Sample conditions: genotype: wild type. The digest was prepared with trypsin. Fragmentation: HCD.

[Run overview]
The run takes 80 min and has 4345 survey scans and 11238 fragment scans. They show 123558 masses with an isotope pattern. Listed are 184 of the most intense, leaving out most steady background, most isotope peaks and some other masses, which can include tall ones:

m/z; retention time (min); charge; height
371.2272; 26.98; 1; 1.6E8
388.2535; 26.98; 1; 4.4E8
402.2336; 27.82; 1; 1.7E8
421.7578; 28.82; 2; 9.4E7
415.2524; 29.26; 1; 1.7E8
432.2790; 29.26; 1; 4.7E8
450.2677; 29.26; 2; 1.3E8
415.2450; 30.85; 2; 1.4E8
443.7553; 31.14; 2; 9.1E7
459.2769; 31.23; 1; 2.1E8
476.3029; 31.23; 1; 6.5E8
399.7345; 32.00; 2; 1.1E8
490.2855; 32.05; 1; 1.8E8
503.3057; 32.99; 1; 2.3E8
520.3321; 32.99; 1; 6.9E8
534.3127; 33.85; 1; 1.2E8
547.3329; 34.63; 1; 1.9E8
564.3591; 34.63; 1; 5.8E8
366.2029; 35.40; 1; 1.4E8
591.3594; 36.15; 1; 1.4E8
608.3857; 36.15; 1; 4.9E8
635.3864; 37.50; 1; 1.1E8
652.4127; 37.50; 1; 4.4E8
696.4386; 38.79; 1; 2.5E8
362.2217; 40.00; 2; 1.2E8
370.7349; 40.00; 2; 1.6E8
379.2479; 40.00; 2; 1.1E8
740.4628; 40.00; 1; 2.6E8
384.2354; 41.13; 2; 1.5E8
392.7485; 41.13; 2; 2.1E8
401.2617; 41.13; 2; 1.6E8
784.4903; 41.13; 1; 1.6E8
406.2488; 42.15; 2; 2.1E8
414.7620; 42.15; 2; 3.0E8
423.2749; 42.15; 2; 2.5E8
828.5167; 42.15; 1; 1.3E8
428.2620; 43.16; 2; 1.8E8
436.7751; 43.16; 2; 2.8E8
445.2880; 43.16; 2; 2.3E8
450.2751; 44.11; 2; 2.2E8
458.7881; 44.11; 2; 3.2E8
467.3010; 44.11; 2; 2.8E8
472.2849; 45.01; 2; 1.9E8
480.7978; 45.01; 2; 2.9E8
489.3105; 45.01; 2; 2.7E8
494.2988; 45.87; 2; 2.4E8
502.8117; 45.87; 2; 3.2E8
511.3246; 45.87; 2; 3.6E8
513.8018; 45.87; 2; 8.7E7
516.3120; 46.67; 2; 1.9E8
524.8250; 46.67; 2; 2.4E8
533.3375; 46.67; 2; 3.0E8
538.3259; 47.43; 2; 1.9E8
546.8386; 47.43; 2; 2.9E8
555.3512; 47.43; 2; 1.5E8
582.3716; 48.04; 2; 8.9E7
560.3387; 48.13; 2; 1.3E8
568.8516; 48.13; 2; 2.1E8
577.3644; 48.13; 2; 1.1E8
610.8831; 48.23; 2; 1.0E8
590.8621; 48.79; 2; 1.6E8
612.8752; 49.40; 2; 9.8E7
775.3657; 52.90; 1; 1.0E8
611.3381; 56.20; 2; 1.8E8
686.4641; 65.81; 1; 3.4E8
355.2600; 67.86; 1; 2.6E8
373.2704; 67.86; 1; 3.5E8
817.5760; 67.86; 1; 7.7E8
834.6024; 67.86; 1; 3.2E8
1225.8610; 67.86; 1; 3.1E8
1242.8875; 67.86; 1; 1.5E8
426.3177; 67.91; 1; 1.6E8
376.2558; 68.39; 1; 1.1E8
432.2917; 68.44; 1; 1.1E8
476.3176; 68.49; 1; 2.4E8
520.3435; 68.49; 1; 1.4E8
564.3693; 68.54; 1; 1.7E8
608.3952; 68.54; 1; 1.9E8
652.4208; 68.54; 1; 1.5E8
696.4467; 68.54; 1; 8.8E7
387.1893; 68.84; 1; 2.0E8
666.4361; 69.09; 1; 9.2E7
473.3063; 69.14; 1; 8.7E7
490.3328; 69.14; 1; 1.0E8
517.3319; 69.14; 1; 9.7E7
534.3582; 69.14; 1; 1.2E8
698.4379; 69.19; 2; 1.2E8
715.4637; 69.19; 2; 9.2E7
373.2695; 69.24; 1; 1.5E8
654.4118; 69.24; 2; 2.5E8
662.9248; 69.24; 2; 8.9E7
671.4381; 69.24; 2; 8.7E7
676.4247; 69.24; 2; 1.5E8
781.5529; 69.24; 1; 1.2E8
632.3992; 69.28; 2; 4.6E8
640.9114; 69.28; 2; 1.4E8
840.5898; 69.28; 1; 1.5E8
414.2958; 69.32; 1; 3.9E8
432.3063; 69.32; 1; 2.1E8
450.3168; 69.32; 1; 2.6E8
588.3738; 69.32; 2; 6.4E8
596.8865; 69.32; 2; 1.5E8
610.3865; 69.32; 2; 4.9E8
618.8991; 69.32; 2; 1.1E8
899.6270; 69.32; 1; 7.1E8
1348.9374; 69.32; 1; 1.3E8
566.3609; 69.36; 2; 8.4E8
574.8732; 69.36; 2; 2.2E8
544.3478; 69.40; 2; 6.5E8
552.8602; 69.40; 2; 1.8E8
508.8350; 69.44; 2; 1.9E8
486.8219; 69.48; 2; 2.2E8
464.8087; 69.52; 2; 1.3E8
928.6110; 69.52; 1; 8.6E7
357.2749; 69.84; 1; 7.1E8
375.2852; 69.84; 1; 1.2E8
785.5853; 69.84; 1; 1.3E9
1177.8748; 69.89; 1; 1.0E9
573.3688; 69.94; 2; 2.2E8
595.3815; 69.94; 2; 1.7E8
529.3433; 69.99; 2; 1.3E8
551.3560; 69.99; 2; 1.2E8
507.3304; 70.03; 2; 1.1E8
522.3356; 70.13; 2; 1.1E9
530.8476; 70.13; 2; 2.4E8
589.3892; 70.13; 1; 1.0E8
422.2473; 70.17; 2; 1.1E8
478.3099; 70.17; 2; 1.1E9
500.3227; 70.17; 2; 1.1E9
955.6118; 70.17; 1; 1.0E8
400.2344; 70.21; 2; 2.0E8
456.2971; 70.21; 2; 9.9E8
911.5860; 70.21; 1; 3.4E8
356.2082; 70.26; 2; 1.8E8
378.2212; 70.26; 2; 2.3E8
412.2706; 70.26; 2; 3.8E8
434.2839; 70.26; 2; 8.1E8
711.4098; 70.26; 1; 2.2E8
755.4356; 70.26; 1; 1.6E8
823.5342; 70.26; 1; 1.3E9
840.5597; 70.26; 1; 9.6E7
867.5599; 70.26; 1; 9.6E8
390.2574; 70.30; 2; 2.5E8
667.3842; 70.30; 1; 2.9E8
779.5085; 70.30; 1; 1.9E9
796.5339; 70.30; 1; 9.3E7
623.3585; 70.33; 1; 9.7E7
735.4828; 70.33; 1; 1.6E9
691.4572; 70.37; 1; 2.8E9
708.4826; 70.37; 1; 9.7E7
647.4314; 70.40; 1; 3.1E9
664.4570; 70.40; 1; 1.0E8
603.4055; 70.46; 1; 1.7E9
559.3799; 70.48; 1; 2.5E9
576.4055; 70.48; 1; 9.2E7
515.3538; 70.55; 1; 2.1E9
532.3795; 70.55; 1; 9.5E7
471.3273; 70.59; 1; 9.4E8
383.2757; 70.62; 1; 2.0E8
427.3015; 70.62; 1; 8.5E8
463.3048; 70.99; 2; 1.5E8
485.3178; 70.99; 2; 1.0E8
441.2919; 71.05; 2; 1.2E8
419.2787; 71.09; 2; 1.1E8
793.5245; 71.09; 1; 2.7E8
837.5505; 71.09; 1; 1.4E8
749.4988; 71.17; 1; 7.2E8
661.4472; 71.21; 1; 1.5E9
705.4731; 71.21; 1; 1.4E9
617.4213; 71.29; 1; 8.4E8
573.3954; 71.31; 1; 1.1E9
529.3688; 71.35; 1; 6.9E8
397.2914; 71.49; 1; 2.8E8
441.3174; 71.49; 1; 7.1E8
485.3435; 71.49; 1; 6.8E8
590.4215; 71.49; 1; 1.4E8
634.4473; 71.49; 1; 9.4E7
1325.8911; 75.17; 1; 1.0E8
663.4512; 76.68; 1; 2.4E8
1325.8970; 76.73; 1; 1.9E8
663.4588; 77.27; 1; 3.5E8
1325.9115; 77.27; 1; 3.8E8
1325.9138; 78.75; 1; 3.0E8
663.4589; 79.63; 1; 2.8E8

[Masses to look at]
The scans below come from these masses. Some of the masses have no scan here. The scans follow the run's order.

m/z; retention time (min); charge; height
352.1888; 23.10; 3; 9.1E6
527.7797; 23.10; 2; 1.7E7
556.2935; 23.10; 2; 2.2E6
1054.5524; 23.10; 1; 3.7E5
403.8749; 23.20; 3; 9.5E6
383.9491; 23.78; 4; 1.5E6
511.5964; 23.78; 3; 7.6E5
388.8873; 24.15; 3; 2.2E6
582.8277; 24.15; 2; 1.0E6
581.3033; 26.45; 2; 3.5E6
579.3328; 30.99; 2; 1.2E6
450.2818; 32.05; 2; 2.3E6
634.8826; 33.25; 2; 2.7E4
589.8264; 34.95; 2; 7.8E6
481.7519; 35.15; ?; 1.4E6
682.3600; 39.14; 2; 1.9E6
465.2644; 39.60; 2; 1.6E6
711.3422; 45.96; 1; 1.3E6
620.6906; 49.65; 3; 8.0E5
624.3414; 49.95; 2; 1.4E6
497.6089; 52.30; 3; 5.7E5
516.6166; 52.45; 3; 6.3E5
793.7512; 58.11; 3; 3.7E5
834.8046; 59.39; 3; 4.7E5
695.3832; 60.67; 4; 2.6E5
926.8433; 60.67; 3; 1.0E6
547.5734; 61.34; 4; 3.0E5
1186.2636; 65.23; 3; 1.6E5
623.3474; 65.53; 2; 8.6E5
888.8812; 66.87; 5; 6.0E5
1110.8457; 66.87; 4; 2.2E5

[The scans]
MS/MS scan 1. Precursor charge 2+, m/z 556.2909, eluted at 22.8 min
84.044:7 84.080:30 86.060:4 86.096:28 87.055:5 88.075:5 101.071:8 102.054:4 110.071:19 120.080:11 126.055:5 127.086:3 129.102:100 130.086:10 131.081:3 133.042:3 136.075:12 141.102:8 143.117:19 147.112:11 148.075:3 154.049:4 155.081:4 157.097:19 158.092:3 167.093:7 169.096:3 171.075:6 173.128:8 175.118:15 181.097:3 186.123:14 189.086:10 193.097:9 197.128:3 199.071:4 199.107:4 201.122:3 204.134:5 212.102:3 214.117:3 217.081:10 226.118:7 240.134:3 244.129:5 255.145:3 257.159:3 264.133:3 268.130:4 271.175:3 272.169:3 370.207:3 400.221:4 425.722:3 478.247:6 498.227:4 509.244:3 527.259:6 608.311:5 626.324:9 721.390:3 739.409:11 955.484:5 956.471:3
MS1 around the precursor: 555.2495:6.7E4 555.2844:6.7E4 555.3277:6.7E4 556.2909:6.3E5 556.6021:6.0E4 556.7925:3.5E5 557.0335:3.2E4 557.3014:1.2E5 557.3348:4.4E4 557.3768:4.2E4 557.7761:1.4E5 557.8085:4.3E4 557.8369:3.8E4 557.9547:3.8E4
Ion assignments: 147.11 y1 +K; 204.13 y2 +G; 527.26 y4 +H(+57.02)E; 626.32 y5 +V; 739.41 y6 +I; 370.21 y6++; 955.48 y8 +SE; 478.25 y8++; 157.10 b2 +GV; 244.13 b3 +S; 130.09 y1-NH3; 186.12 y2-H2O; 509.24 y4-H2O; 608.31 y5-H2O; 425.72 y7-H2O++; 226.12 b3-H2O; 129.10 a2; 189.09 int(SE-CO); 199.07 int(SE-H2O); 217.08 int(SE); 84.04 imm E-H2O; 84.08 imm K-NH3; 86.10 imm L/I; 102.05 imm E; 110.07 imm H
Possible identities:
- GVSEIVH(+57.02)EGK (confidence 0.65)
- GVSEIVHE(+57.02)GK (confidence 0.10)
- something unlisted (confidence 0.25)
These differ only in where the modification sits.

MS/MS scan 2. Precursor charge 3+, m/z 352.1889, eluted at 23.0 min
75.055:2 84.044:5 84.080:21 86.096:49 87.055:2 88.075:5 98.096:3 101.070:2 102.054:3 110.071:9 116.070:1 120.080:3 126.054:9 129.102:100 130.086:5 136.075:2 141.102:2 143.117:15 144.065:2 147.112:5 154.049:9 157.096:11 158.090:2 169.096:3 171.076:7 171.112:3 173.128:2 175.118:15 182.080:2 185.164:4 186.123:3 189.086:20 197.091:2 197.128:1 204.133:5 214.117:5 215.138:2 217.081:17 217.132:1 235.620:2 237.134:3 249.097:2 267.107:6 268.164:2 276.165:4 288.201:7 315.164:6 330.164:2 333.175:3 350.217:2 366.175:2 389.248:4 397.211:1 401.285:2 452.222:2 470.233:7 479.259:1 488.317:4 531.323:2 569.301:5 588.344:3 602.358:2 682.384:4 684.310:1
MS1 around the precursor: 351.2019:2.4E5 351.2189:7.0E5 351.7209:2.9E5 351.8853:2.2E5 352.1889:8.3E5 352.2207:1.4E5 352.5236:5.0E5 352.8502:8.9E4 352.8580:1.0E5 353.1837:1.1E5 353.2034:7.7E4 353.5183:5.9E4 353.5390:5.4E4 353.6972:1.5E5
Ion assignments: 147.11 y1 +K; 204.13 y2 +G; 333.18 y3 +E; 470.23 y4 +H; 235.62 y4++; 569.30 y5 +V; 682.38 y6 +I; 157.10 b2 +GV; 130.09 y1-NH3; 186.12 y2-H2O; 315.16 y3-H2O; 452.22 y4-H2O; 397.21 y7-H2O++; 129.10 a2; 189.09 int(SE-CO); 217.08 int(SE); 237.13 int(VH); 249.10 int(HE-H2O); 267.11 int(HE); 330.16 int(SEI); 350.22 int(IVH); 366.18 int(VHE); 479.26 int(EIVH); 84.04 imm E-H2O; 84.08 imm K-NH3; 86.10 imm L/I; 102.05 imm E; 110.07 imm H
Possible identities:
- GVSEIVHEGK (confidence 0.99)

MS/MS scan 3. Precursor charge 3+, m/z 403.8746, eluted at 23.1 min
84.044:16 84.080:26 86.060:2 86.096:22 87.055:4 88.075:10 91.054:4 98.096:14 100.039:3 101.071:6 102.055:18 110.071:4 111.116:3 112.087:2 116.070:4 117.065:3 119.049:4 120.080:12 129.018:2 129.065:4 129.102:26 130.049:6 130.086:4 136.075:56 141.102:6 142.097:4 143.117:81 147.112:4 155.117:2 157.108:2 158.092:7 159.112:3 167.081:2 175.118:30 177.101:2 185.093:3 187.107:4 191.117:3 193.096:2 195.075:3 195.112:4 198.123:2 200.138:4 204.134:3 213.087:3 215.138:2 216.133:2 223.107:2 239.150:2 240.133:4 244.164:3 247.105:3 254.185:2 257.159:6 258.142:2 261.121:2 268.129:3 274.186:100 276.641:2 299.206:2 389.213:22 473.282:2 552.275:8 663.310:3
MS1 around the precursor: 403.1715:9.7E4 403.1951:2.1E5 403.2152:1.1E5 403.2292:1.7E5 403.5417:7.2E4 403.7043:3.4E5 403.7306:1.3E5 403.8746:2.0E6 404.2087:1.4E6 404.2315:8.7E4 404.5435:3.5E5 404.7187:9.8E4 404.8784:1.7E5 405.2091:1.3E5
Ion assignments: 175.12 y1 +R; 274.19 y2 +V; 389.21 y3 +D; 195.11 y3++; 552.28 y4 +Y; 276.64 y4++; 299.21 b2 +(+57.02)-LK; 157.11 y1-H2O; 158.09 y1-NH3; 257.16 y2-NH3; 268.13 y4-NH3++; 663.31 y5-H2O; 141.10 b2-H2O++; 143.12 a1; 240.13 int(KE-H2O); 258.14 int(KE); 84.04 imm E-H2O; 84.08 imm K-NH3; 86.10 imm L/I; 102.06 imm E; 112.09 imm R-NH3; 136.08 imm Y
Possible identities:
- (+57.02)-LKETEYDVR (confidence 0.60)
- something unlisted (confidence 0.40)

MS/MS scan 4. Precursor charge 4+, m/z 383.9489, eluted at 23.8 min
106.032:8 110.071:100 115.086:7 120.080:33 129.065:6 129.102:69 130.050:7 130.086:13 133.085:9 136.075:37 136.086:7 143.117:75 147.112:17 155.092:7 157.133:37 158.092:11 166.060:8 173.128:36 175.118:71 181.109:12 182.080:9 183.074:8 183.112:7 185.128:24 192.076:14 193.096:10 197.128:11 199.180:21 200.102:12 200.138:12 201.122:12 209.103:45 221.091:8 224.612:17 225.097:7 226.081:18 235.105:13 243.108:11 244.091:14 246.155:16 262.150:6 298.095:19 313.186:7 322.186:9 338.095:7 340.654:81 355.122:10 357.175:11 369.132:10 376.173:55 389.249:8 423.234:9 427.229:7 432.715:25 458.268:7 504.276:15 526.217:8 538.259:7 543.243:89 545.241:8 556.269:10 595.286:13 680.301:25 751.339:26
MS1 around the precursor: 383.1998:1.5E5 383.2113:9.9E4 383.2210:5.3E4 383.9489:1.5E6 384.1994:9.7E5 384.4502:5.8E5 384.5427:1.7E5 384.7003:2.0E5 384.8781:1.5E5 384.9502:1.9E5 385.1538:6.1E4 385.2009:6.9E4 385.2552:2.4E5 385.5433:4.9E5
Ion assignments: 175.12 y1 +R; 246.16 y2 +A; 543.24 y4 +C(+57.02)H; 680.30 y5 +H; 340.65 y5++; 751.34 y6 +A; 376.17 y6++; 432.72 y7++ +I; 185.13 b2 +LA; 313.19 b3 +Q; 427.23 b4 +N; 556.27 b5 +E; 158.09 y1-NH3; 526.22 y4-NH3; 538.26 b5-H2O; 157.13 a2; 181.11 int(AH-CO); 200.10 int(AQ); 209.10 int(AH); 226.08 int(NE-H2O); 243.11 int(QN); 244.09 int(NE); 298.10 int(HC(+57.02)); 322.19 int(IAH); 357.18 int(NEL); 369.13 int(AHC(+57.02)); 110.07 imm H
Possible identities:
- LAQNELIAHC(+57.02)HAR (confidence 0.99)

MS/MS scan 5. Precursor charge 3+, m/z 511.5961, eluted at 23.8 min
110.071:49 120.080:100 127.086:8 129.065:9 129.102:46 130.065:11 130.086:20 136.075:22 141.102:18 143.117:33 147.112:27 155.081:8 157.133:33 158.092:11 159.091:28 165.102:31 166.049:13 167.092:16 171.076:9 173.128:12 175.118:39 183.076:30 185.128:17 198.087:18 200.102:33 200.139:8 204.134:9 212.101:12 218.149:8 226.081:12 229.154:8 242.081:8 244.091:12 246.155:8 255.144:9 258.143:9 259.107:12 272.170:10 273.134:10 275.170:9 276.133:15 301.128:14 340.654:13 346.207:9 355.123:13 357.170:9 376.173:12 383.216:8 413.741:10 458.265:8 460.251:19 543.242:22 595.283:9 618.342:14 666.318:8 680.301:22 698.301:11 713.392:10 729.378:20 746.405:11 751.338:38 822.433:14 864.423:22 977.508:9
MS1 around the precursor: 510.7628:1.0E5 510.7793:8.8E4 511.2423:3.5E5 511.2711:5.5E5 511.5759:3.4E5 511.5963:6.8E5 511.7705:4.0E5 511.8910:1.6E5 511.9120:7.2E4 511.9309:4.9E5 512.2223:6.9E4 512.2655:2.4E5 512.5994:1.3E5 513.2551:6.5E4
Same neutral mass as scan 4, at another charge and at about the same time. The peaks in common include that scan's b2, y1, y2, y4, y5, y5++, y6 and y6++.
Ion assignments: 175.12 y1 +R; 246.16 y2 +A; 383.22 y3 +H; 543.24 y4 +C(+57.02); 680.30 y5 +H; 340.65 y5++; 751.34 y6 +A; 376.17 y6++; 864.42 y7 +I; 977.51 y8 +L; 185.13 b2 +LA; 158.09 y1-NH3; 666.32 y11-NH3++; 157.13 a2; 110.07 imm H
Possible identities:
- LAQNELIAHC(+57.02)HAR (confidence 0.99)

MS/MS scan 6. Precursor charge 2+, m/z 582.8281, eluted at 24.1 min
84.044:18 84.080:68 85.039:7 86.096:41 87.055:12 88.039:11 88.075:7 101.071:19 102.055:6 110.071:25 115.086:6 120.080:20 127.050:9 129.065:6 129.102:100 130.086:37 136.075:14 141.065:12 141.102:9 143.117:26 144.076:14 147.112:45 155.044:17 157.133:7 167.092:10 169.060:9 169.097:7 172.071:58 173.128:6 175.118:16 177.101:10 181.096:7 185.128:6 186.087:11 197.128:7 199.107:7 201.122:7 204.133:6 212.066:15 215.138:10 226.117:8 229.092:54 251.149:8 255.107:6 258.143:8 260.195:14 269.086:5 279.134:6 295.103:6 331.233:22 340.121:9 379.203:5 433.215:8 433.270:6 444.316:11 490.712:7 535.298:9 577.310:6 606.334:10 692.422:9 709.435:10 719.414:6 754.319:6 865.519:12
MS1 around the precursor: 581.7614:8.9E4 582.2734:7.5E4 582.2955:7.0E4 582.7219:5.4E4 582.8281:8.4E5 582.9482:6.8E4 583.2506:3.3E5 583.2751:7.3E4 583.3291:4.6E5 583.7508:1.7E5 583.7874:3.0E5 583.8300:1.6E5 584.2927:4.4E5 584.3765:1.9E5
Ion assignments: 147.11 y1 +K; 260.20 y2 +L; 331.23 y3 +A; 444.32 y4 +I; 709.44 y6 +QH; 865.52 y8 +GV; 172.07 b2 +NG; 229.09 b3 +G; 129.10 y1-H2O; 130.09 y1-NH3; 155.04 b2-NH3; 212.07 b3-NH3; 340.12 b5-NH3; 87.06 a1; 144.08 a2; 129.07 int(GA); 157.13 int(IA-CO); 185.13 int(IA); 186.09 int(GGA); 251.15 int(HI); 84.04 imm Q-NH3; 84.08 imm K-NH3; 86.10 imm L/I; 101.07 imm Q; 110.07 imm H
Possible identities:
- NGGAGVQHIALK (confidence 0.99)

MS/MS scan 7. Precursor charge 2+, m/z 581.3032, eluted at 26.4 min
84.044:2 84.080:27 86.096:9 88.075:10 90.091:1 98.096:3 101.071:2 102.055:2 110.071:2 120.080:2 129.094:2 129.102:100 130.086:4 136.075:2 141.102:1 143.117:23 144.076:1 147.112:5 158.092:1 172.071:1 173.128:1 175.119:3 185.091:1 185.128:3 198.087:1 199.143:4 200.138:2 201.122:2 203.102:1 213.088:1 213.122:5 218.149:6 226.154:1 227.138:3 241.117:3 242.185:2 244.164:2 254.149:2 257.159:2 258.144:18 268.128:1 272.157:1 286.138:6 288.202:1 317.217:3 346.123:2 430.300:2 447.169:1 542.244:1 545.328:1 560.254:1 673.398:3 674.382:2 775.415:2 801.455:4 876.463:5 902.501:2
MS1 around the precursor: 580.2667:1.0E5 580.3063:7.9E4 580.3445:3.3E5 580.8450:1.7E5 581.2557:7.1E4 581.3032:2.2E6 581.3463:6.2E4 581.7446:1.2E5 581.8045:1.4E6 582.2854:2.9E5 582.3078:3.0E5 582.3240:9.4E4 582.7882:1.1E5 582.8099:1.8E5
Ion assignments: 147.11 y1 +K; 218.15 y2 +A; 317.22 y3 +V; 430.30 y4 +L; 545.33 y5 +D; 775.42 y7 +TE; 876.46 y8 +T; 286.14 b2 +(+57.02)-VE; 130.09 y1-NH3; 200.14 y2-H2O; 201.12 y2-NH3; 268.13 b2-H2O; 129.10 a1; 258.14 a2; 185.09 int(TT-H2O); 203.10 int(TT); 346.12 int(TED); 447.17 int(TTED); 84.04 imm E-H2O; 84.08 imm K-NH3; 86.10 imm L/I; 102.06 imm E
Possible identities:
- (+57.02)-VETTEDLVAK (confidence 0.70)
- something unlisted (confidence 0.30)

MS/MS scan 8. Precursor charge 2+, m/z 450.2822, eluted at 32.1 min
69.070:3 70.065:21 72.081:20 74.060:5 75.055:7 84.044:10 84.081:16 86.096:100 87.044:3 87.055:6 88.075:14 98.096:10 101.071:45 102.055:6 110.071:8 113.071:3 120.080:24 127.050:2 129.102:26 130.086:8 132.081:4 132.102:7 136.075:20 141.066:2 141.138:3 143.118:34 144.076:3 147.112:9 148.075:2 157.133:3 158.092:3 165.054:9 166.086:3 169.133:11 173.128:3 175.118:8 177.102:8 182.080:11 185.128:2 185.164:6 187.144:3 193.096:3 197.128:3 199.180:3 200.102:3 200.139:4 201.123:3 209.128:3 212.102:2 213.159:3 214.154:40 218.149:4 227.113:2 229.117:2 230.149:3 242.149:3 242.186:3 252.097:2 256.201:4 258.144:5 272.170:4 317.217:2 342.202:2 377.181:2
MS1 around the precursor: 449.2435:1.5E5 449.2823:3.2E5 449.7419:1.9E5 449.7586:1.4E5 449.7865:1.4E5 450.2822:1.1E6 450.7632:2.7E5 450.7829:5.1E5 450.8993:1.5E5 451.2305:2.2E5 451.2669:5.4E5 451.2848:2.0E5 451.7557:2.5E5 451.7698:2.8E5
Ion assignments: -
Possible identities: not identified

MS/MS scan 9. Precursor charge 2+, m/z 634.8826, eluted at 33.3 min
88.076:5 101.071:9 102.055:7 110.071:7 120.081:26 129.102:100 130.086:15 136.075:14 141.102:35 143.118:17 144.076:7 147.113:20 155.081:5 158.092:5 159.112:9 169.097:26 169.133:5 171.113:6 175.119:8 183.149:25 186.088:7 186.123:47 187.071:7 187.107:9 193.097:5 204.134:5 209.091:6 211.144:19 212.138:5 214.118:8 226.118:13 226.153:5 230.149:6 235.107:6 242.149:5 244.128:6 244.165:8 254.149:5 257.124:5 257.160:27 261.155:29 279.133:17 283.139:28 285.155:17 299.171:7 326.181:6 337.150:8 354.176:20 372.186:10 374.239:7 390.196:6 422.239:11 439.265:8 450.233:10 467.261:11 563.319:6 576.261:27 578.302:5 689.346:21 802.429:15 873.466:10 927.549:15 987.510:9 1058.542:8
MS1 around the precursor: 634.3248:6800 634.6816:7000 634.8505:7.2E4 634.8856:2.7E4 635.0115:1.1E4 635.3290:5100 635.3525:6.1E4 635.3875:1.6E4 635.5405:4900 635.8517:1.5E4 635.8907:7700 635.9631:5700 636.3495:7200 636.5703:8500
Ion assignments: 147.11 y1 +K; 204.13 y2 +G; 261.16 y3 +G; 374.24 y4 +L; 927.55 y9; 214.12 b2 +(+57.02)-GV; 439.27 b4 +KP; 129.10 y1-H2O; 130.09 y1-NH3; 187.11 y2-NH3; 244.13 y3-NH3; 422.24 b4-NH3; 186.12 a2; 102.06 imm E
Possible identities:
- (+57.02)-GVKPITLELGGK (confidence 0.75)
- something unlisted (confidence 0.25)

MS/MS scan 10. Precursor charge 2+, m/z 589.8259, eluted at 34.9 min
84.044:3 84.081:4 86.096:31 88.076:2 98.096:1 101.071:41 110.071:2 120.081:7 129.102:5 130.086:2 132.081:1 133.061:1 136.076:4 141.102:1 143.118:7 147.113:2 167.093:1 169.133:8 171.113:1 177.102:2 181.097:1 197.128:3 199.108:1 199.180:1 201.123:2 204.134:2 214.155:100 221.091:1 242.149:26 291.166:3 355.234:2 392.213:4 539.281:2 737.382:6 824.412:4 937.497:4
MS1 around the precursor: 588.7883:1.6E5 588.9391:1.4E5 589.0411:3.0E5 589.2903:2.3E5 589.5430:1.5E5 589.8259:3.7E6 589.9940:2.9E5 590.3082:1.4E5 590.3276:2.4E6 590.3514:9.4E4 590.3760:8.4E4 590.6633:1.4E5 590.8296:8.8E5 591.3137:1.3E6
Ion assignments: 147.11 y1 +K; 204.13 y2 +G; 291.17 y3 +S; 392.21 y4 +T; 539.28 y5 +F; 737.38 y7 +PT; 824.41 y8 +S; 937.50 y9 +L; 242.15 b2 +(+57.02)-AL; 355.23 b3 +L; 129.10 y1-H2O; 130.09 y1-NH3; 101.07 a1; 214.16 a2; 171.11 int(PT-CO); 181.10 int(PT-H2O); 199.11 int(PT); 201.12 int(LS); 84.08 imm K-NH3; 86.10 imm L/I; 120.08 imm F
Possible identities:
- (+57.02)-ALLSPTFTSGK (confidence 0.75)
- something unlisted (confidence 0.25)

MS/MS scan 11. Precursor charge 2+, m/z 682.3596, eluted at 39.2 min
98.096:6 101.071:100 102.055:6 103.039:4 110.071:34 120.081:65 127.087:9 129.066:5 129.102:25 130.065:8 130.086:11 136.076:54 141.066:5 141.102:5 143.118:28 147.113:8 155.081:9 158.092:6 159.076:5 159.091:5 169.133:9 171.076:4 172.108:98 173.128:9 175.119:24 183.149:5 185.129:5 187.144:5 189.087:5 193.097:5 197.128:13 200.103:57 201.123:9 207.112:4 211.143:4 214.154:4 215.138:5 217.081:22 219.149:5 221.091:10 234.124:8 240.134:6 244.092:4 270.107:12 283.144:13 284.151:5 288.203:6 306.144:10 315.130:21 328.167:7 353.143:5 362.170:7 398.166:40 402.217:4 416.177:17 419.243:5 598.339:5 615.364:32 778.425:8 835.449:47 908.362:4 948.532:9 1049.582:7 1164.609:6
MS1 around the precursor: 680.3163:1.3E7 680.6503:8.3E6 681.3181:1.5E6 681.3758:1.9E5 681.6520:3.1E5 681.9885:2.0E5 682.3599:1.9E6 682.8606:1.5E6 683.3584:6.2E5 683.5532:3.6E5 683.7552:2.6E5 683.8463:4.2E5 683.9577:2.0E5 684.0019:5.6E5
Ion assignments: 175.12 y1 +R; 288.20 y2 +I; 419.24 y3 +M; 615.36 y5 +PV; 778.43 y6 +Y; 835.45 y7 +G; 948.53 y8 +I; 1049.58 y9 +T; 1164.61 y10 +D; 129.07 b1 +(+57.02)-A; 200.10 b2 +A; 315.13 b3 +D; 416.18 b4 +T; 158.09 y1-NH3; 402.22 y3-NH3; 598.34 y5-NH3; 398.17 b4-H2O; 101.07 a1; 172.11 a2; 169.13 int(PV-CO); 187.14 int(TI-CO); 189.09 int(DT-CO); 193.10 int(GY-CO); 197.13 int(PV); 215.14 int(TI); 217.08 int(DT); 221.09 int(GY); 328.17 int(PVM); 136.08 imm Y
Possible identities:
- (+57.02)-AADTIGYPVMIR (confidence 0.85)
- something unlisted (confidence 0.15)

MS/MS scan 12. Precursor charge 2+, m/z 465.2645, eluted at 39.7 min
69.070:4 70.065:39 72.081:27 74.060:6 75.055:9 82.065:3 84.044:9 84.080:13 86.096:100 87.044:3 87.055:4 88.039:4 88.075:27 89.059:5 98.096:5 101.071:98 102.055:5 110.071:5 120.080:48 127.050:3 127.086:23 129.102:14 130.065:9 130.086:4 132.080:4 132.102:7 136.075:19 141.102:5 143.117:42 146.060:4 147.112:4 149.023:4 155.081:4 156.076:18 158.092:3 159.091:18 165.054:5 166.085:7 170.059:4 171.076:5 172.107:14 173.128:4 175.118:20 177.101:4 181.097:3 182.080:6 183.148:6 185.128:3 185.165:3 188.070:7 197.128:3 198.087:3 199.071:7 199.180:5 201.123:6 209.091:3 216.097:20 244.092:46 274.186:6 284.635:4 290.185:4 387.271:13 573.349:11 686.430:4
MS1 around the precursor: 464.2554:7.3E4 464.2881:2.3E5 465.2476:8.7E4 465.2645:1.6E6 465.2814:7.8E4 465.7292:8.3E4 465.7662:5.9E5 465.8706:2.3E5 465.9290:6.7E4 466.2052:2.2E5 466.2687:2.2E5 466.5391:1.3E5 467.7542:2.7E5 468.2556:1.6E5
Ion assignments: 175.12 y1 +R; 274.19 y2 +V; 387.27 y3 +L; 573.35 y4 +W; 686.43 y5 +I; 244.09 b2 +(+57.02)-AD; 158.09 y1-NH3; 101.07 a1; 216.10 a2; 72.08 imm V; 86.10 imm L/I; 88.04 imm D; 159.09 imm W
Possible identities:
- (+57.02)-ADIWLVR (confidence 0.60)
- something unlisted (confidence 0.40)

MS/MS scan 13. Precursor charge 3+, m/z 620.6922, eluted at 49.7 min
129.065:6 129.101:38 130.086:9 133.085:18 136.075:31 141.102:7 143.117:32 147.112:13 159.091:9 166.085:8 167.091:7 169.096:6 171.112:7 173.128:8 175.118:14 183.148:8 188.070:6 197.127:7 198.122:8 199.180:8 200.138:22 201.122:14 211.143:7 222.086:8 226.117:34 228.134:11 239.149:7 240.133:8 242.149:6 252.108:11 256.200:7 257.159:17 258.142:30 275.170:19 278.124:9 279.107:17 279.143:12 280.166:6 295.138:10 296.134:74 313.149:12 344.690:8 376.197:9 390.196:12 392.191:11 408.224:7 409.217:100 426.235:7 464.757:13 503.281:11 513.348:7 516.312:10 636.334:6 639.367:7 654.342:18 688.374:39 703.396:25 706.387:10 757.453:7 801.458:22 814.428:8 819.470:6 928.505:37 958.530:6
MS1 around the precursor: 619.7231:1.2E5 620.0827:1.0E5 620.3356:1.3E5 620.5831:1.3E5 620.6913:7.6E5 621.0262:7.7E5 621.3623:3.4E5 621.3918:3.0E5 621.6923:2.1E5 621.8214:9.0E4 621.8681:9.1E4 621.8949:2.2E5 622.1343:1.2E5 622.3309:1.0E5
Ion assignments: 147.11 y1 +K; 275.17 y2 +Q; 390.20 y3 +D; 503.28 y4 +L; 703.40 y6 +SL; 928.51 y8 +PQ; 464.76 y8++; 296.13 b2 +(+57.02)-TH; 409.22 b3 +L; 706.39 b6 +PLS; 819.47 b7 +L; 129.10 y1-H2O; 130.09 y1-NH3; 257.16 y2-H2O; 258.14 y2-NH3; 814.43 y7-NH3; 278.12 b2-H2O; 688.37 b6-H2O; 344.69 b6-H2O++; 801.46 b7-H2O; 173.13 int(LS-CO); 183.15 int(LP-CO); 198.12 int(PQ-CO); 201.12 int(LS); 211.14 int(LP); 226.12 int(PQ); 295.14 int(PQS-H2O); 313.15 int(PQS); 426.24 int(LPQS); 654.34 int(PQSLLD)
Possible identities:
- (+57.02)-THLPLSLLPQSLLDQK (confidence 0.60)
- TH(+57.02)LPLSLLPQSLLDQK (confidence 0.10)
- something unlisted (confidence 0.30)
These differ only in where the modification sits.

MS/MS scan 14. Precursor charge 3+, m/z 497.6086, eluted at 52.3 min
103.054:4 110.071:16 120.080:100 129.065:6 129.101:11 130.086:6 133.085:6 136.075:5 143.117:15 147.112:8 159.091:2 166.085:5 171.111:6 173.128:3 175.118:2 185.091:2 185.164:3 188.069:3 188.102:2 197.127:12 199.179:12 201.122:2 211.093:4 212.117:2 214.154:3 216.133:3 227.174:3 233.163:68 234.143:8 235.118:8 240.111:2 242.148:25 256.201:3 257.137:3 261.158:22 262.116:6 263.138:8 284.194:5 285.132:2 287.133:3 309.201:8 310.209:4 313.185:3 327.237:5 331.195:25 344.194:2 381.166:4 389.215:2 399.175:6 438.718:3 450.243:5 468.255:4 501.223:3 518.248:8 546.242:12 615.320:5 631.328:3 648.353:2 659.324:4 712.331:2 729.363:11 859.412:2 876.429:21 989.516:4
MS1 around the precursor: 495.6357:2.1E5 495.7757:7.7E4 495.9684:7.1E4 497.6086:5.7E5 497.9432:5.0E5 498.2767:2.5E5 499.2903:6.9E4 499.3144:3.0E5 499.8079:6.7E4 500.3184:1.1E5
Ion assignments: 147.11 y1 +K; 234.14 y2 +S; 331.20 y3 +P; 468.26 y4 +H; 615.32 y5 +F; 729.36 y6 +N; 876.43 y7 +F; 438.72 y7++; 989.52 y8 +I; 129.07 b2 +AG; 242.15 b3 +L; 129.10 y1-H2O; 130.09 y1-NH3; 216.13 y2-H2O; 313.19 y3-H2O; 450.24 y4-H2O; 712.33 y6-NH3; 214.15 a3; 143.12 int(GL-CO); 171.11 int(GL); 185.09 int(PS); 199.18 int(LL-CO); 227.17 int(LL); 233.16 int(LF-CO); 235.12 int(HP); 257.14 int(FH-CO); 261.16 int(LF); 262.12 int(FN); 284.19 int(GLL); 285.13 int(FH); 399.18 int(NFH); 546.24 int(FNFH); 110.07 imm H; 120.08 imm F
Possible identities:
- AGLLFIFNFHPSK (confidence 0.99)

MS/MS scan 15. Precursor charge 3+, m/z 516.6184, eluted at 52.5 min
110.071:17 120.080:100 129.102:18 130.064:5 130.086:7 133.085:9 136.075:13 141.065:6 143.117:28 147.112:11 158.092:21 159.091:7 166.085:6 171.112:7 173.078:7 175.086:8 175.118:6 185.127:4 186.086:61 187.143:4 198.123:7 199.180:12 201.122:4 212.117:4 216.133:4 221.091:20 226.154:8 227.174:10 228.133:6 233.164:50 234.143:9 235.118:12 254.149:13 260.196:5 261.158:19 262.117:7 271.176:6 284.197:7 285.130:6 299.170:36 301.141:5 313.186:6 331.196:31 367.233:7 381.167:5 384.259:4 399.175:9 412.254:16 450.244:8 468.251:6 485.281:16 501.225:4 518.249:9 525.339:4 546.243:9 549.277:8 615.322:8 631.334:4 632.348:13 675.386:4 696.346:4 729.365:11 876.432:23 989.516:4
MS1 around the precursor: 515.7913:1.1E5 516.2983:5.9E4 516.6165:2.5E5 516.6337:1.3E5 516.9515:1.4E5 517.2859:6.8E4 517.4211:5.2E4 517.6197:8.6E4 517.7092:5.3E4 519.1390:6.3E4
Compared with scan 14, the neutral mass is about 57.03 Da heavier. Recurring here: that scan's y1, y2, y3, y4, y5, y6, y7 and y8. Shifted by that mass: that scan's b3 to 299.17.
Ion assignments: 147.11 y1 +K; 234.14 y2 +S; 331.20 y3 +P; 468.25 y4 +H; 615.32 y5 +F; 729.37 y6 +N; 876.43 y7 +F; 989.52 y8 +I; 186.09 b2 +(+57.02)-AG; 299.17 b3 +L; 412.25 b4 +L; 129.10 y1-H2O; 130.09 y1-NH3; 216.13 y2-H2O; 313.19 y3-H2O; 450.24 y4-H2O; 158.09 a2; 271.18 a3; 384.26 a4; 143.12 int(GL-CO); 171.11 int(GL); 199.18 int(LL-CO); 227.17 int(LL); 233.16 int(LF-CO); 235.12 int(HP); 261.16 int(LF); 262.12 int(FN); 284.20 int(GLL); 399.18 int(NFH); 546.24 int(FNFH); 110.07 imm H; 120.08 imm F
Possible identities:
- (+57.02)-AGLLFIFNFHPSK (confidence 0.75)
- something unlisted (confidence 0.25)

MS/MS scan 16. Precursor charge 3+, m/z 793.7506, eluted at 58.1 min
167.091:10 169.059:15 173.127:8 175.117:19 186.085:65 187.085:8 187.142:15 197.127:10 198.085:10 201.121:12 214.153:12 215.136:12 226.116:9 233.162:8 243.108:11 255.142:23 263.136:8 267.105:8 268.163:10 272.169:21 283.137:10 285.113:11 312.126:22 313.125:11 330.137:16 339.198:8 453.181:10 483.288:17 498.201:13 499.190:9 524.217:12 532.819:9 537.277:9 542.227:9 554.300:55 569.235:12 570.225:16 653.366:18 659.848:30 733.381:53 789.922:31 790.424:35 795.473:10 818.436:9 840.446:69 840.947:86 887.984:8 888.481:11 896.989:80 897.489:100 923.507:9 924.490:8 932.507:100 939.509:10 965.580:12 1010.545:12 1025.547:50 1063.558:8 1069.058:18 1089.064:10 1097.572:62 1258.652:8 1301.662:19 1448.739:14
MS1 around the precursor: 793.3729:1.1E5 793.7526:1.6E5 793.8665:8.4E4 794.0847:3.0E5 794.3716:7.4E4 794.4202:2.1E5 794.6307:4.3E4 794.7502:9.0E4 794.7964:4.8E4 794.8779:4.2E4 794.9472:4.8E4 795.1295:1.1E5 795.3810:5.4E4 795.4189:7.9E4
Ion assignments: 175.12 y1 +R; 272.17 y2 +P; 554.30 y5 +PGQ; 653.37 y6 +V; 659.85 y12++; 733.38 y13++ +F; 789.92 y14++ +L; 840.45 y15++ +T; 896.99 y16++ +L; 932.51 y17++ +A; 1025.55 y18++ +W; 1069.06 y19++ +S; 1097.57 y20++ +G; 186.09 b2 +(+57.02)-GA; 243.11 b3 +G; 330.14 b4 +S; 255.14 y2-NH3; 537.28 y5-NH3; 939.51 y8-NH3; 1010.55 y9-NH3; 1301.66 y12-NH3; 1448.74 y13-NH3; 887.98 y16-H2O++; 888.48 y16-NH3++; 923.51 y17-H2O++; 1089.06 y20-NH3++; 312.13 b4-H2O; 498.20 b5-H2O; 569.24 b6-H2O; 187.14 int(LT-CO); 197.13 int(VP); 215.14 int(LT); 226.12 int(QP); 283.14 int(PGQ); 790.42 y14++ isotope; 840.95 y15++ isotope; 897.49 y16++ isotope
Possible identities:
- (+57.02)-GAGSWALTLFGFSAFRVPGQPR (confidence 0.55)
- something unlisted (confidence 0.45)

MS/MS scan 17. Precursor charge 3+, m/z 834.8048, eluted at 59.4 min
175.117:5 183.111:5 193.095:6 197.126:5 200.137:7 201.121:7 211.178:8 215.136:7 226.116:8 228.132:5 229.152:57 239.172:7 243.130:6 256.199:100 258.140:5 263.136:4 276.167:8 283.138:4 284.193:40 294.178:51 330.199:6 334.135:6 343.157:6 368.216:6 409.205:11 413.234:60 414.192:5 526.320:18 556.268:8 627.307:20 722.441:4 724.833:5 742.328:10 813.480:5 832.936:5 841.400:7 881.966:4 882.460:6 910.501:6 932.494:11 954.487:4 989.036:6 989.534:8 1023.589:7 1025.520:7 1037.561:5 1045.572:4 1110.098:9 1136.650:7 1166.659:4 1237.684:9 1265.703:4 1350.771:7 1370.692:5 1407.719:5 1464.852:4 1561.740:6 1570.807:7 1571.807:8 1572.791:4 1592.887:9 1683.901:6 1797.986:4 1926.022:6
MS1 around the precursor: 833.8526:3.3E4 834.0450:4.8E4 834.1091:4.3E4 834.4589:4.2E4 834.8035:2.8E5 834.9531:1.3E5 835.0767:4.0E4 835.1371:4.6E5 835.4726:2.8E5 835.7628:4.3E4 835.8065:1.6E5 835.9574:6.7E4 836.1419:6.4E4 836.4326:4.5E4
Ion assignments: 294.18 y2 +FK; 409.21 y3 +D; 556.27 y4 +F; 627.31 y5 +A; 742.33 y6 +D; 841.40 y7 +V; 954.49 y8 +L; 1025.52 y9 +A; 881.97 y16++; 932.49 y17++ +T; 989.04 y18++ +L; 1045.57 y19++ +L; 1110.10 y20++ +E; 284.19 b2 +(+57.02)-IL; 413.23 b3 +E; 526.32 b4 +L; 276.17 y2-H2O; 722.44 b6-H2O; 256.20 a2; 183.11 int(TV-H2O); 197.13 int(LT-H2O); 201.12 int(TV); 215.14 int(LT); 243.13 int(LE); 283.14 int(PNA); 334.14 int(DAF); 882.46 y16++ isotope; 989.53 y18++ isotope
Possible identities:
- (+57.02)-ILELLTVTRPNAVALVDAFDFK (confidence 0.75)
- something unlisted (confidence 0.25)

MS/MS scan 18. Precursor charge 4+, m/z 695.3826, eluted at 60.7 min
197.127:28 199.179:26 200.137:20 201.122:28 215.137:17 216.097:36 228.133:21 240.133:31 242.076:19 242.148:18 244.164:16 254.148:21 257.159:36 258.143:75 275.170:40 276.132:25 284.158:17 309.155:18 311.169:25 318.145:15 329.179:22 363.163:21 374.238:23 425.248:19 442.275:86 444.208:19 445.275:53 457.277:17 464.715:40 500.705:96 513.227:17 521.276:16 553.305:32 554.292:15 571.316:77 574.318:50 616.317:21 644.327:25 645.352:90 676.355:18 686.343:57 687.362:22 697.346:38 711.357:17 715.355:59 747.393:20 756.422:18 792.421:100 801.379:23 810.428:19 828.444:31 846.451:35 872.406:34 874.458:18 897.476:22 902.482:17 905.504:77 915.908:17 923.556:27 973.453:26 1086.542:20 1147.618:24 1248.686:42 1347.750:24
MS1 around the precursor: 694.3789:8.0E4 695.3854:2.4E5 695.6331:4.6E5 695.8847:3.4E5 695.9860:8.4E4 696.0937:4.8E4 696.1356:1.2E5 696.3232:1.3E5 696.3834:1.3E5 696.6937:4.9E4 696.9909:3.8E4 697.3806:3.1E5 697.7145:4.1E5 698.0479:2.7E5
Ion assignments: 275.17 y2 +QK; 374.24 y3 +V; 445.28 y4 +A; 574.32 y5 +E; 645.35 y6 +A; 792.42 y7 +F; 905.50 y8 +L; 1147.62 y9 +K(+114.03); 1248.69 y10 +T; 1347.75 y11 +V; 644.33 b7; 715.36 b8 +A; 828.44 b9 +L; 257.16 y2-H2O; 258.14 y2-NH3; 254.15 b3-H2O; 513.23 b6-H2O; 697.35 b8-H2O; 810.43 b9-H2O; 244.16 a3; 687.36 a8; 242.15 int(GIA); 311.17 int(LTN-H2O); 329.18 int(LTN); 363.16 int(TNF)
Possible identities:
- TAVDSGIALLTNFQVTK(+114.03)LFAEAVQK (confidence 0.90)

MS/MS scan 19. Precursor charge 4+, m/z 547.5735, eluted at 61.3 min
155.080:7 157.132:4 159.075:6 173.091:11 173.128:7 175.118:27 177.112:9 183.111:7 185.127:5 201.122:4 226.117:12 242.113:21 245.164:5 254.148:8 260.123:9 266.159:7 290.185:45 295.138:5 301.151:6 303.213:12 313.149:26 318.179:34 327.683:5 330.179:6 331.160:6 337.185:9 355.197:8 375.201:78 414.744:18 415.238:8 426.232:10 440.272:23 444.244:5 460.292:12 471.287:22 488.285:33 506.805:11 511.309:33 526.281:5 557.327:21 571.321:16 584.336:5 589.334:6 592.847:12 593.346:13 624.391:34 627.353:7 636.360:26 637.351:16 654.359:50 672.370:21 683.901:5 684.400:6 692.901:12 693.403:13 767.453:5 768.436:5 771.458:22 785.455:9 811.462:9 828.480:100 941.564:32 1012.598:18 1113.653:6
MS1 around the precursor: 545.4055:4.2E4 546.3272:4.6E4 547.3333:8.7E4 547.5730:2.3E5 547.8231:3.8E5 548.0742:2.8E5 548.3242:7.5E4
Ion assignments: 175.12 y1 +R; 303.21 y2 +K; 440.27 y3 +H; 511.31 y4 +A; 624.39 y5 +L; 771.46 y6 +F; 828.48 y7 +G; 414.74 y7++; 941.56 y8 +L; 471.29 y8++; 1012.60 y9 +A; 506.81 y9++; 1113.65 y10 +T; 557.33 y10++; 592.85 y11++ +A; 636.36 y12++ +S; 692.90 y13++ +L; 318.18 b2 +(+57.02)-LF; 375.20 b3 +G; 488.29 b4 +L; 589.33 b5 +T; 811.46 y7-NH3; 584.34 y11-NH3++; 627.35 y12-H2O++; 683.90 y13-H2O++; 571.32 b5-H2O; 672.37 b6-H2O; 785.46 b7-H2O; 290.19 a2; 460.29 a4; 155.08 int(AT-H2O); 157.13 int(AL-CO); 159.08 int(SA); 173.09 int(AT); 173.13 int(LS-CO); 183.11 int(LS-H2O); 185.13 int(AL); 201.12 int(LS); 242.11 int(SAT-H2O); 260.12 int(SAT); 266.16 int(HK); 331.16 int(SATA); 593.35 y11++ isotope; 684.40 y13-H2O++ isotope; 693.40 y13++ isotope
Possible identities:
- (+57.02)-LFGLTTILSATALGFLAHKR (confidence 0.75)
- something unlisted (confidence 0.25)

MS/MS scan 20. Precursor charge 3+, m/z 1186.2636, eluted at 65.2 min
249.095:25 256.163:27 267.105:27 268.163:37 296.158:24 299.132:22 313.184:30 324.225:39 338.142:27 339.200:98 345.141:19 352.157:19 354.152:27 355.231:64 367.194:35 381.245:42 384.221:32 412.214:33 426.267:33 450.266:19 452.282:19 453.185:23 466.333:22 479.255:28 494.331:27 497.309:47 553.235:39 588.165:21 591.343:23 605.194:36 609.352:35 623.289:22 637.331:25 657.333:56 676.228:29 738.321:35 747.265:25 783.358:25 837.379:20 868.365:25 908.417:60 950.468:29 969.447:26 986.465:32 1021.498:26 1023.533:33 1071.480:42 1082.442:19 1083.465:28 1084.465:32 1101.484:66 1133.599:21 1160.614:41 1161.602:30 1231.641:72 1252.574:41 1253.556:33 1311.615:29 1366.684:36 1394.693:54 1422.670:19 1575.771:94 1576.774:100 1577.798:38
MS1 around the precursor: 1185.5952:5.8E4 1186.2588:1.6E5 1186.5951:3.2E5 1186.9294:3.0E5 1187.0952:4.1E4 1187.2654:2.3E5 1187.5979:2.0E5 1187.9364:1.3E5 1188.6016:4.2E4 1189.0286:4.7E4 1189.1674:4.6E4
Ion assignments: 345.14 y2 +YY; 553.24 y4 +HA; 868.37 y6 +WE; 1082.44 y8 +DV; 1575.77 y13; 355.23 b3 +LQI; 426.27 b4 +A; 497.31 b5 +A; 657.33 b6 +C(+57.02); 986.47 b9 +SNQ; 1101.48 b10 +D; 1311.62 b12 +PL; 969.45 b9-NH3; 1084.47 b10-NH3; 1422.67 b13-NH3; 256.16 int(IAA); 313.18 int(QIA); 324.23 int(LIP); 338.14 int(EHA); 339.20 int(PLQ); 381.25 int(GLIP); 384.22 int(QIAA); 453.19 int(WEH); 494.33 int(PLLGI); 609.35 int(PLLGID); 1576.77 y13 isotope
Possible identities:
- LQIAAC(+57.02)SNQDPLQGTTGLIPLLGIDVWEHAYY (confidence 0.90)

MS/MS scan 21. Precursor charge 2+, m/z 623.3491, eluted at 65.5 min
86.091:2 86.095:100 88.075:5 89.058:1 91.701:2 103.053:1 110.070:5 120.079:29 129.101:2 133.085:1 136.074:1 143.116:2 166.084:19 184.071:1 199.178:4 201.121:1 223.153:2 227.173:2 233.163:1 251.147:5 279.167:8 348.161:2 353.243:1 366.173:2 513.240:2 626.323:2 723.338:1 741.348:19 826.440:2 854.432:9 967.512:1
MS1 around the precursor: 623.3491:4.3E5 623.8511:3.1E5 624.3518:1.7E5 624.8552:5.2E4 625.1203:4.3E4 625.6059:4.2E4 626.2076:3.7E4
Ion assignments: 166.08 y1 +F; 279.17 y2 +L; 251.15 b2 +HL; 366.17 b3 +D; 513.24 b4 +F; 626.32 b5 +L; 741.35 b6 +D; 854.43 b7 +I; 967.51 b8 +L; 348.16 b3-H2O; 723.34 b6-H2O; 223.15 a2; 826.44 a7; 199.18 int(IL-CO); 227.17 int(IL); 86.10 imm L/I; 110.07 imm H; 120.08 imm F
Possible identities:
- HLDFLDILLF (confidence 0.99)

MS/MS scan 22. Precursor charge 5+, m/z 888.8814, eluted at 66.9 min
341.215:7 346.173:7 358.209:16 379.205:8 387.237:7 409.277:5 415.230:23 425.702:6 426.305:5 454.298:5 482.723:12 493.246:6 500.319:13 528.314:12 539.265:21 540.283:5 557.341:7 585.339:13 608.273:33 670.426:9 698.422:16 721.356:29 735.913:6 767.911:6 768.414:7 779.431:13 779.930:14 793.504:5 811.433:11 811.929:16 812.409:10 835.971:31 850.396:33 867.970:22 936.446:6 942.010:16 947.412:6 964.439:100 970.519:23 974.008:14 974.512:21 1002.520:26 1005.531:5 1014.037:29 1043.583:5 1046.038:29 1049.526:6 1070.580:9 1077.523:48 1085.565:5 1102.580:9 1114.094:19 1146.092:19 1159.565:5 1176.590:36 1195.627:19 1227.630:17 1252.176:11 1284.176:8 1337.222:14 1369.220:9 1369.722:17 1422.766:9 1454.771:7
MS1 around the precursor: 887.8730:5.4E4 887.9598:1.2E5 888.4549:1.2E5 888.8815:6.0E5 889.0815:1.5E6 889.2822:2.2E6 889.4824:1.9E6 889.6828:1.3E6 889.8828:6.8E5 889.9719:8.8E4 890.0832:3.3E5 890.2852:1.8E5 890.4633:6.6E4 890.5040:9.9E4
Ion assignments: 767.91 y13++; 811.43 y14++ +S; 867.97 y15++ +L; 974.01 y17++ +PD; 1002.52 y18++ +G; 1046.04 y19++ +S; 1102.58 y20++ +L; 1146.09 y21++ +S; 1227.63 y22++ +Y; 1284.18 y23++ +L; 1369.22 y25++ +GL; 379.21 b3 +(+57.02)-AHL; 493.25 b4 +N; 608.27 b5 +D; 721.36 b6 +L; 850.40 b7 +E; 425.70 b7++; 964.44 b8 +N; 482.72 b8++; 1077.52 b9 +I; 539.27 b9++; 1176.59 b10 +V; 735.91 y13-CH4SO++; 779.43 y14-CH4SO++; 835.97 y15-CH4SO++; 942.01 y17-CH4SO++; 970.52 y18-CH4SO++; 1014.04 y19-CH4SO++; 1070.58 y20-CH4SO++; 1114.09 y21-CH4SO++; 1195.63 y22-CH4SO++; 1337.22 y25-CH4SO++; 947.41 b8-NH3; 1159.57 b10-NH3; 936.45 a8; 1049.53 a9; 341.22 int(LGIG); 358.21 int(PFL); 415.23 int(PFLG); 528.31 int(PFLGI); 768.41 y13++ isotope; 779.93 y14-CH4SO++ isotope; 811.93 y14++ isotope; 974.51 y17++ isotope; 1369.72 y25++ isotope
Possible identities:
- (+57.02)-AHLNDLENIVPFLGIGLLYSLSGPDLSTALM(+15.99)HFRIFVGAR (confidence 0.60)
- AH(+57.02)LNDLENIVPFLGIGLLYSLSGPDLSTALM(+15.99)HFRIFVGAR (confidence 0.10)
- something unlisted (confidence 0.30)
These differ only in where the modification sits.

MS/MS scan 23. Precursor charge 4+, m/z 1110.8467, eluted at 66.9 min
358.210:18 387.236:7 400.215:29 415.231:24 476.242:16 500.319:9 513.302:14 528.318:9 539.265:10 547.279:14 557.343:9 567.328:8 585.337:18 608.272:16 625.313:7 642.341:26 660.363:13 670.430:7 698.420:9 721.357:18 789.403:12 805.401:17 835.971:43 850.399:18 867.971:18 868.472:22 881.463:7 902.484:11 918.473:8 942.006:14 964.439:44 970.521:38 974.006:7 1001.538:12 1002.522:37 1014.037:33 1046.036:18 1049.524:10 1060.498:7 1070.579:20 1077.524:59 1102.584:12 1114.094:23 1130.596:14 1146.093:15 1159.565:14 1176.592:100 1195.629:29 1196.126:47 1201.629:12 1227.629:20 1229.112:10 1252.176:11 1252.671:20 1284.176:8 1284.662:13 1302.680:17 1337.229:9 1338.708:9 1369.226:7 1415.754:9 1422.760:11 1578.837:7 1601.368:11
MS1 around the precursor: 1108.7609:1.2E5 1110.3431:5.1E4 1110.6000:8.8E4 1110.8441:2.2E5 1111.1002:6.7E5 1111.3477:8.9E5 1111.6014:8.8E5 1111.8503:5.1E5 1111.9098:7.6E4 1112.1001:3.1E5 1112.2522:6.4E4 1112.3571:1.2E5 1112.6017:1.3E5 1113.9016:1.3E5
Ion assignments: 867.97 y15++; 974.01 y17++ +PD; 1002.52 y18++ +G; 1046.04 y19++ +S; 1102.58 y20++ +L; 1146.09 y21++ +S; 1227.63 y22++ +Y; 1284.18 y23++ +L; 1369.23 y25++ +GL; 608.27 b5; 721.36 b6 +L; 850.40 b7 +E; 964.44 b8 +N; 1077.52 b9 +I; 539.27 b9++; 1176.59 b10 +V; 835.97 y15-CH4SO++; 942.01 y17-CH4SO++; 970.52 y18-CH4SO++; 1014.04 y19-CH4SO++; 1070.58 y20-CH4SO++; 1114.09 y21-CH4SO++; 1195.63 y22-CH4SO++; 1252.18 y23-CH4SO++; 1060.50 b9-NH3; 1159.57 b10-NH3; 1049.52 a9; 358.21 int(PFL); 415.23 int(PFLG); 528.32 int(PFLGI); 585.34 int(PFLGIG); 868.47 y15++ isotope; 1196.13 y22-CH4SO++ isotope; 1252.67 y23-CH4SO++ isotope
Possible identities:
- AH(+57.02)LNDLENIVPFLGIGLLYSLSGPDLSTALM(+15.99)HFRIFVGAR (confidence 0.20)
- (+57.02)-AHLNDLENIVPFLGIGLLYSLSGPDLSTALM(+15.99)HFRIFVGAR (confidence 0.10)
- something unlisted (confidence 0.70)
These differ only in where the modification sits.

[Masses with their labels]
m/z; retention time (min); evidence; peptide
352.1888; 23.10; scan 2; GVSEIVHEGK
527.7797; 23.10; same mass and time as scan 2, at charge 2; GVSEIVHEGK
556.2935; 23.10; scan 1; GVSEIVH(+57.02)EGK (uncertain)
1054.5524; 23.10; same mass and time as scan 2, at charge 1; GVSEIVHEGK
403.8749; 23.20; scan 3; (+57.02)-LKETEYDVR (uncertain)
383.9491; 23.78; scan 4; LAQNELIAHC(+57.02)HAR
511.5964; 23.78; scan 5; LAQNELIAHC(+57.02)HAR
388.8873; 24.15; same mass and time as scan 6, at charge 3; NGGAGVQHIALK
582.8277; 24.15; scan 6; NGGAGVQHIALK
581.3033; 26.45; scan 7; (+57.02)-VETTEDLVAK (uncertain)
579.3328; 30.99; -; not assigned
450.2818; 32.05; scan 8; not assigned
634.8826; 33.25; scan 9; (+57.02)-GVKPITLELGGK (uncertain)
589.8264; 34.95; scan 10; (+57.02)-ALLSPTFTSGK (uncertain)
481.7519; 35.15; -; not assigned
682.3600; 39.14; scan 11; (+57.02)-AADTIGYPVMIR
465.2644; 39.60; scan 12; (+57.02)-ADIWLVR (uncertain)
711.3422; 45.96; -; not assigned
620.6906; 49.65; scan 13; (+57.02)-THLPLSLLPQSLLDQK (uncertain)
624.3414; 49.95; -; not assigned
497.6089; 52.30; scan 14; AGLLFIFNFHPSK
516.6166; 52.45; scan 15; (+57.02)-AGLLFIFNFHPSK (uncertain)
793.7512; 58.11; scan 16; (+57.02)-GAGSWALTLFGFSAFRVPGQPR (uncertain)
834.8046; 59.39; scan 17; (+57.02)-ILELLTVTRPNAVALVDAFDFK (uncertain)
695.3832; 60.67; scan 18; TAVDSGIALLTNFQVTK(+114.03)LFAEAVQK
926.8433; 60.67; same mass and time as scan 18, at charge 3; TAVDSGIALLTNFQVTK(+114.03)LFAEAVQK
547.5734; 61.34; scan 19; (+57.02)-LFGLTTILSATALGFLAHKR (uncertain)
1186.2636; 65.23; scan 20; LQIAAC(+57.02)SNQDPLQGTTGLIPLLGIDVWEHAYY
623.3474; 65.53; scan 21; HLDFLDILLF
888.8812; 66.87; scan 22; (+57.02)-AHLNDLENIVPFLGIGLLYSLSGPDLSTALM(+15.99)HFRIFVGAR (uncertain)
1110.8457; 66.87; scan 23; AH(+57.02)LNDLENIVPFLGIGLLYSLSGPDLSTALM(+15.99)HFRIFVGAR (only a guess)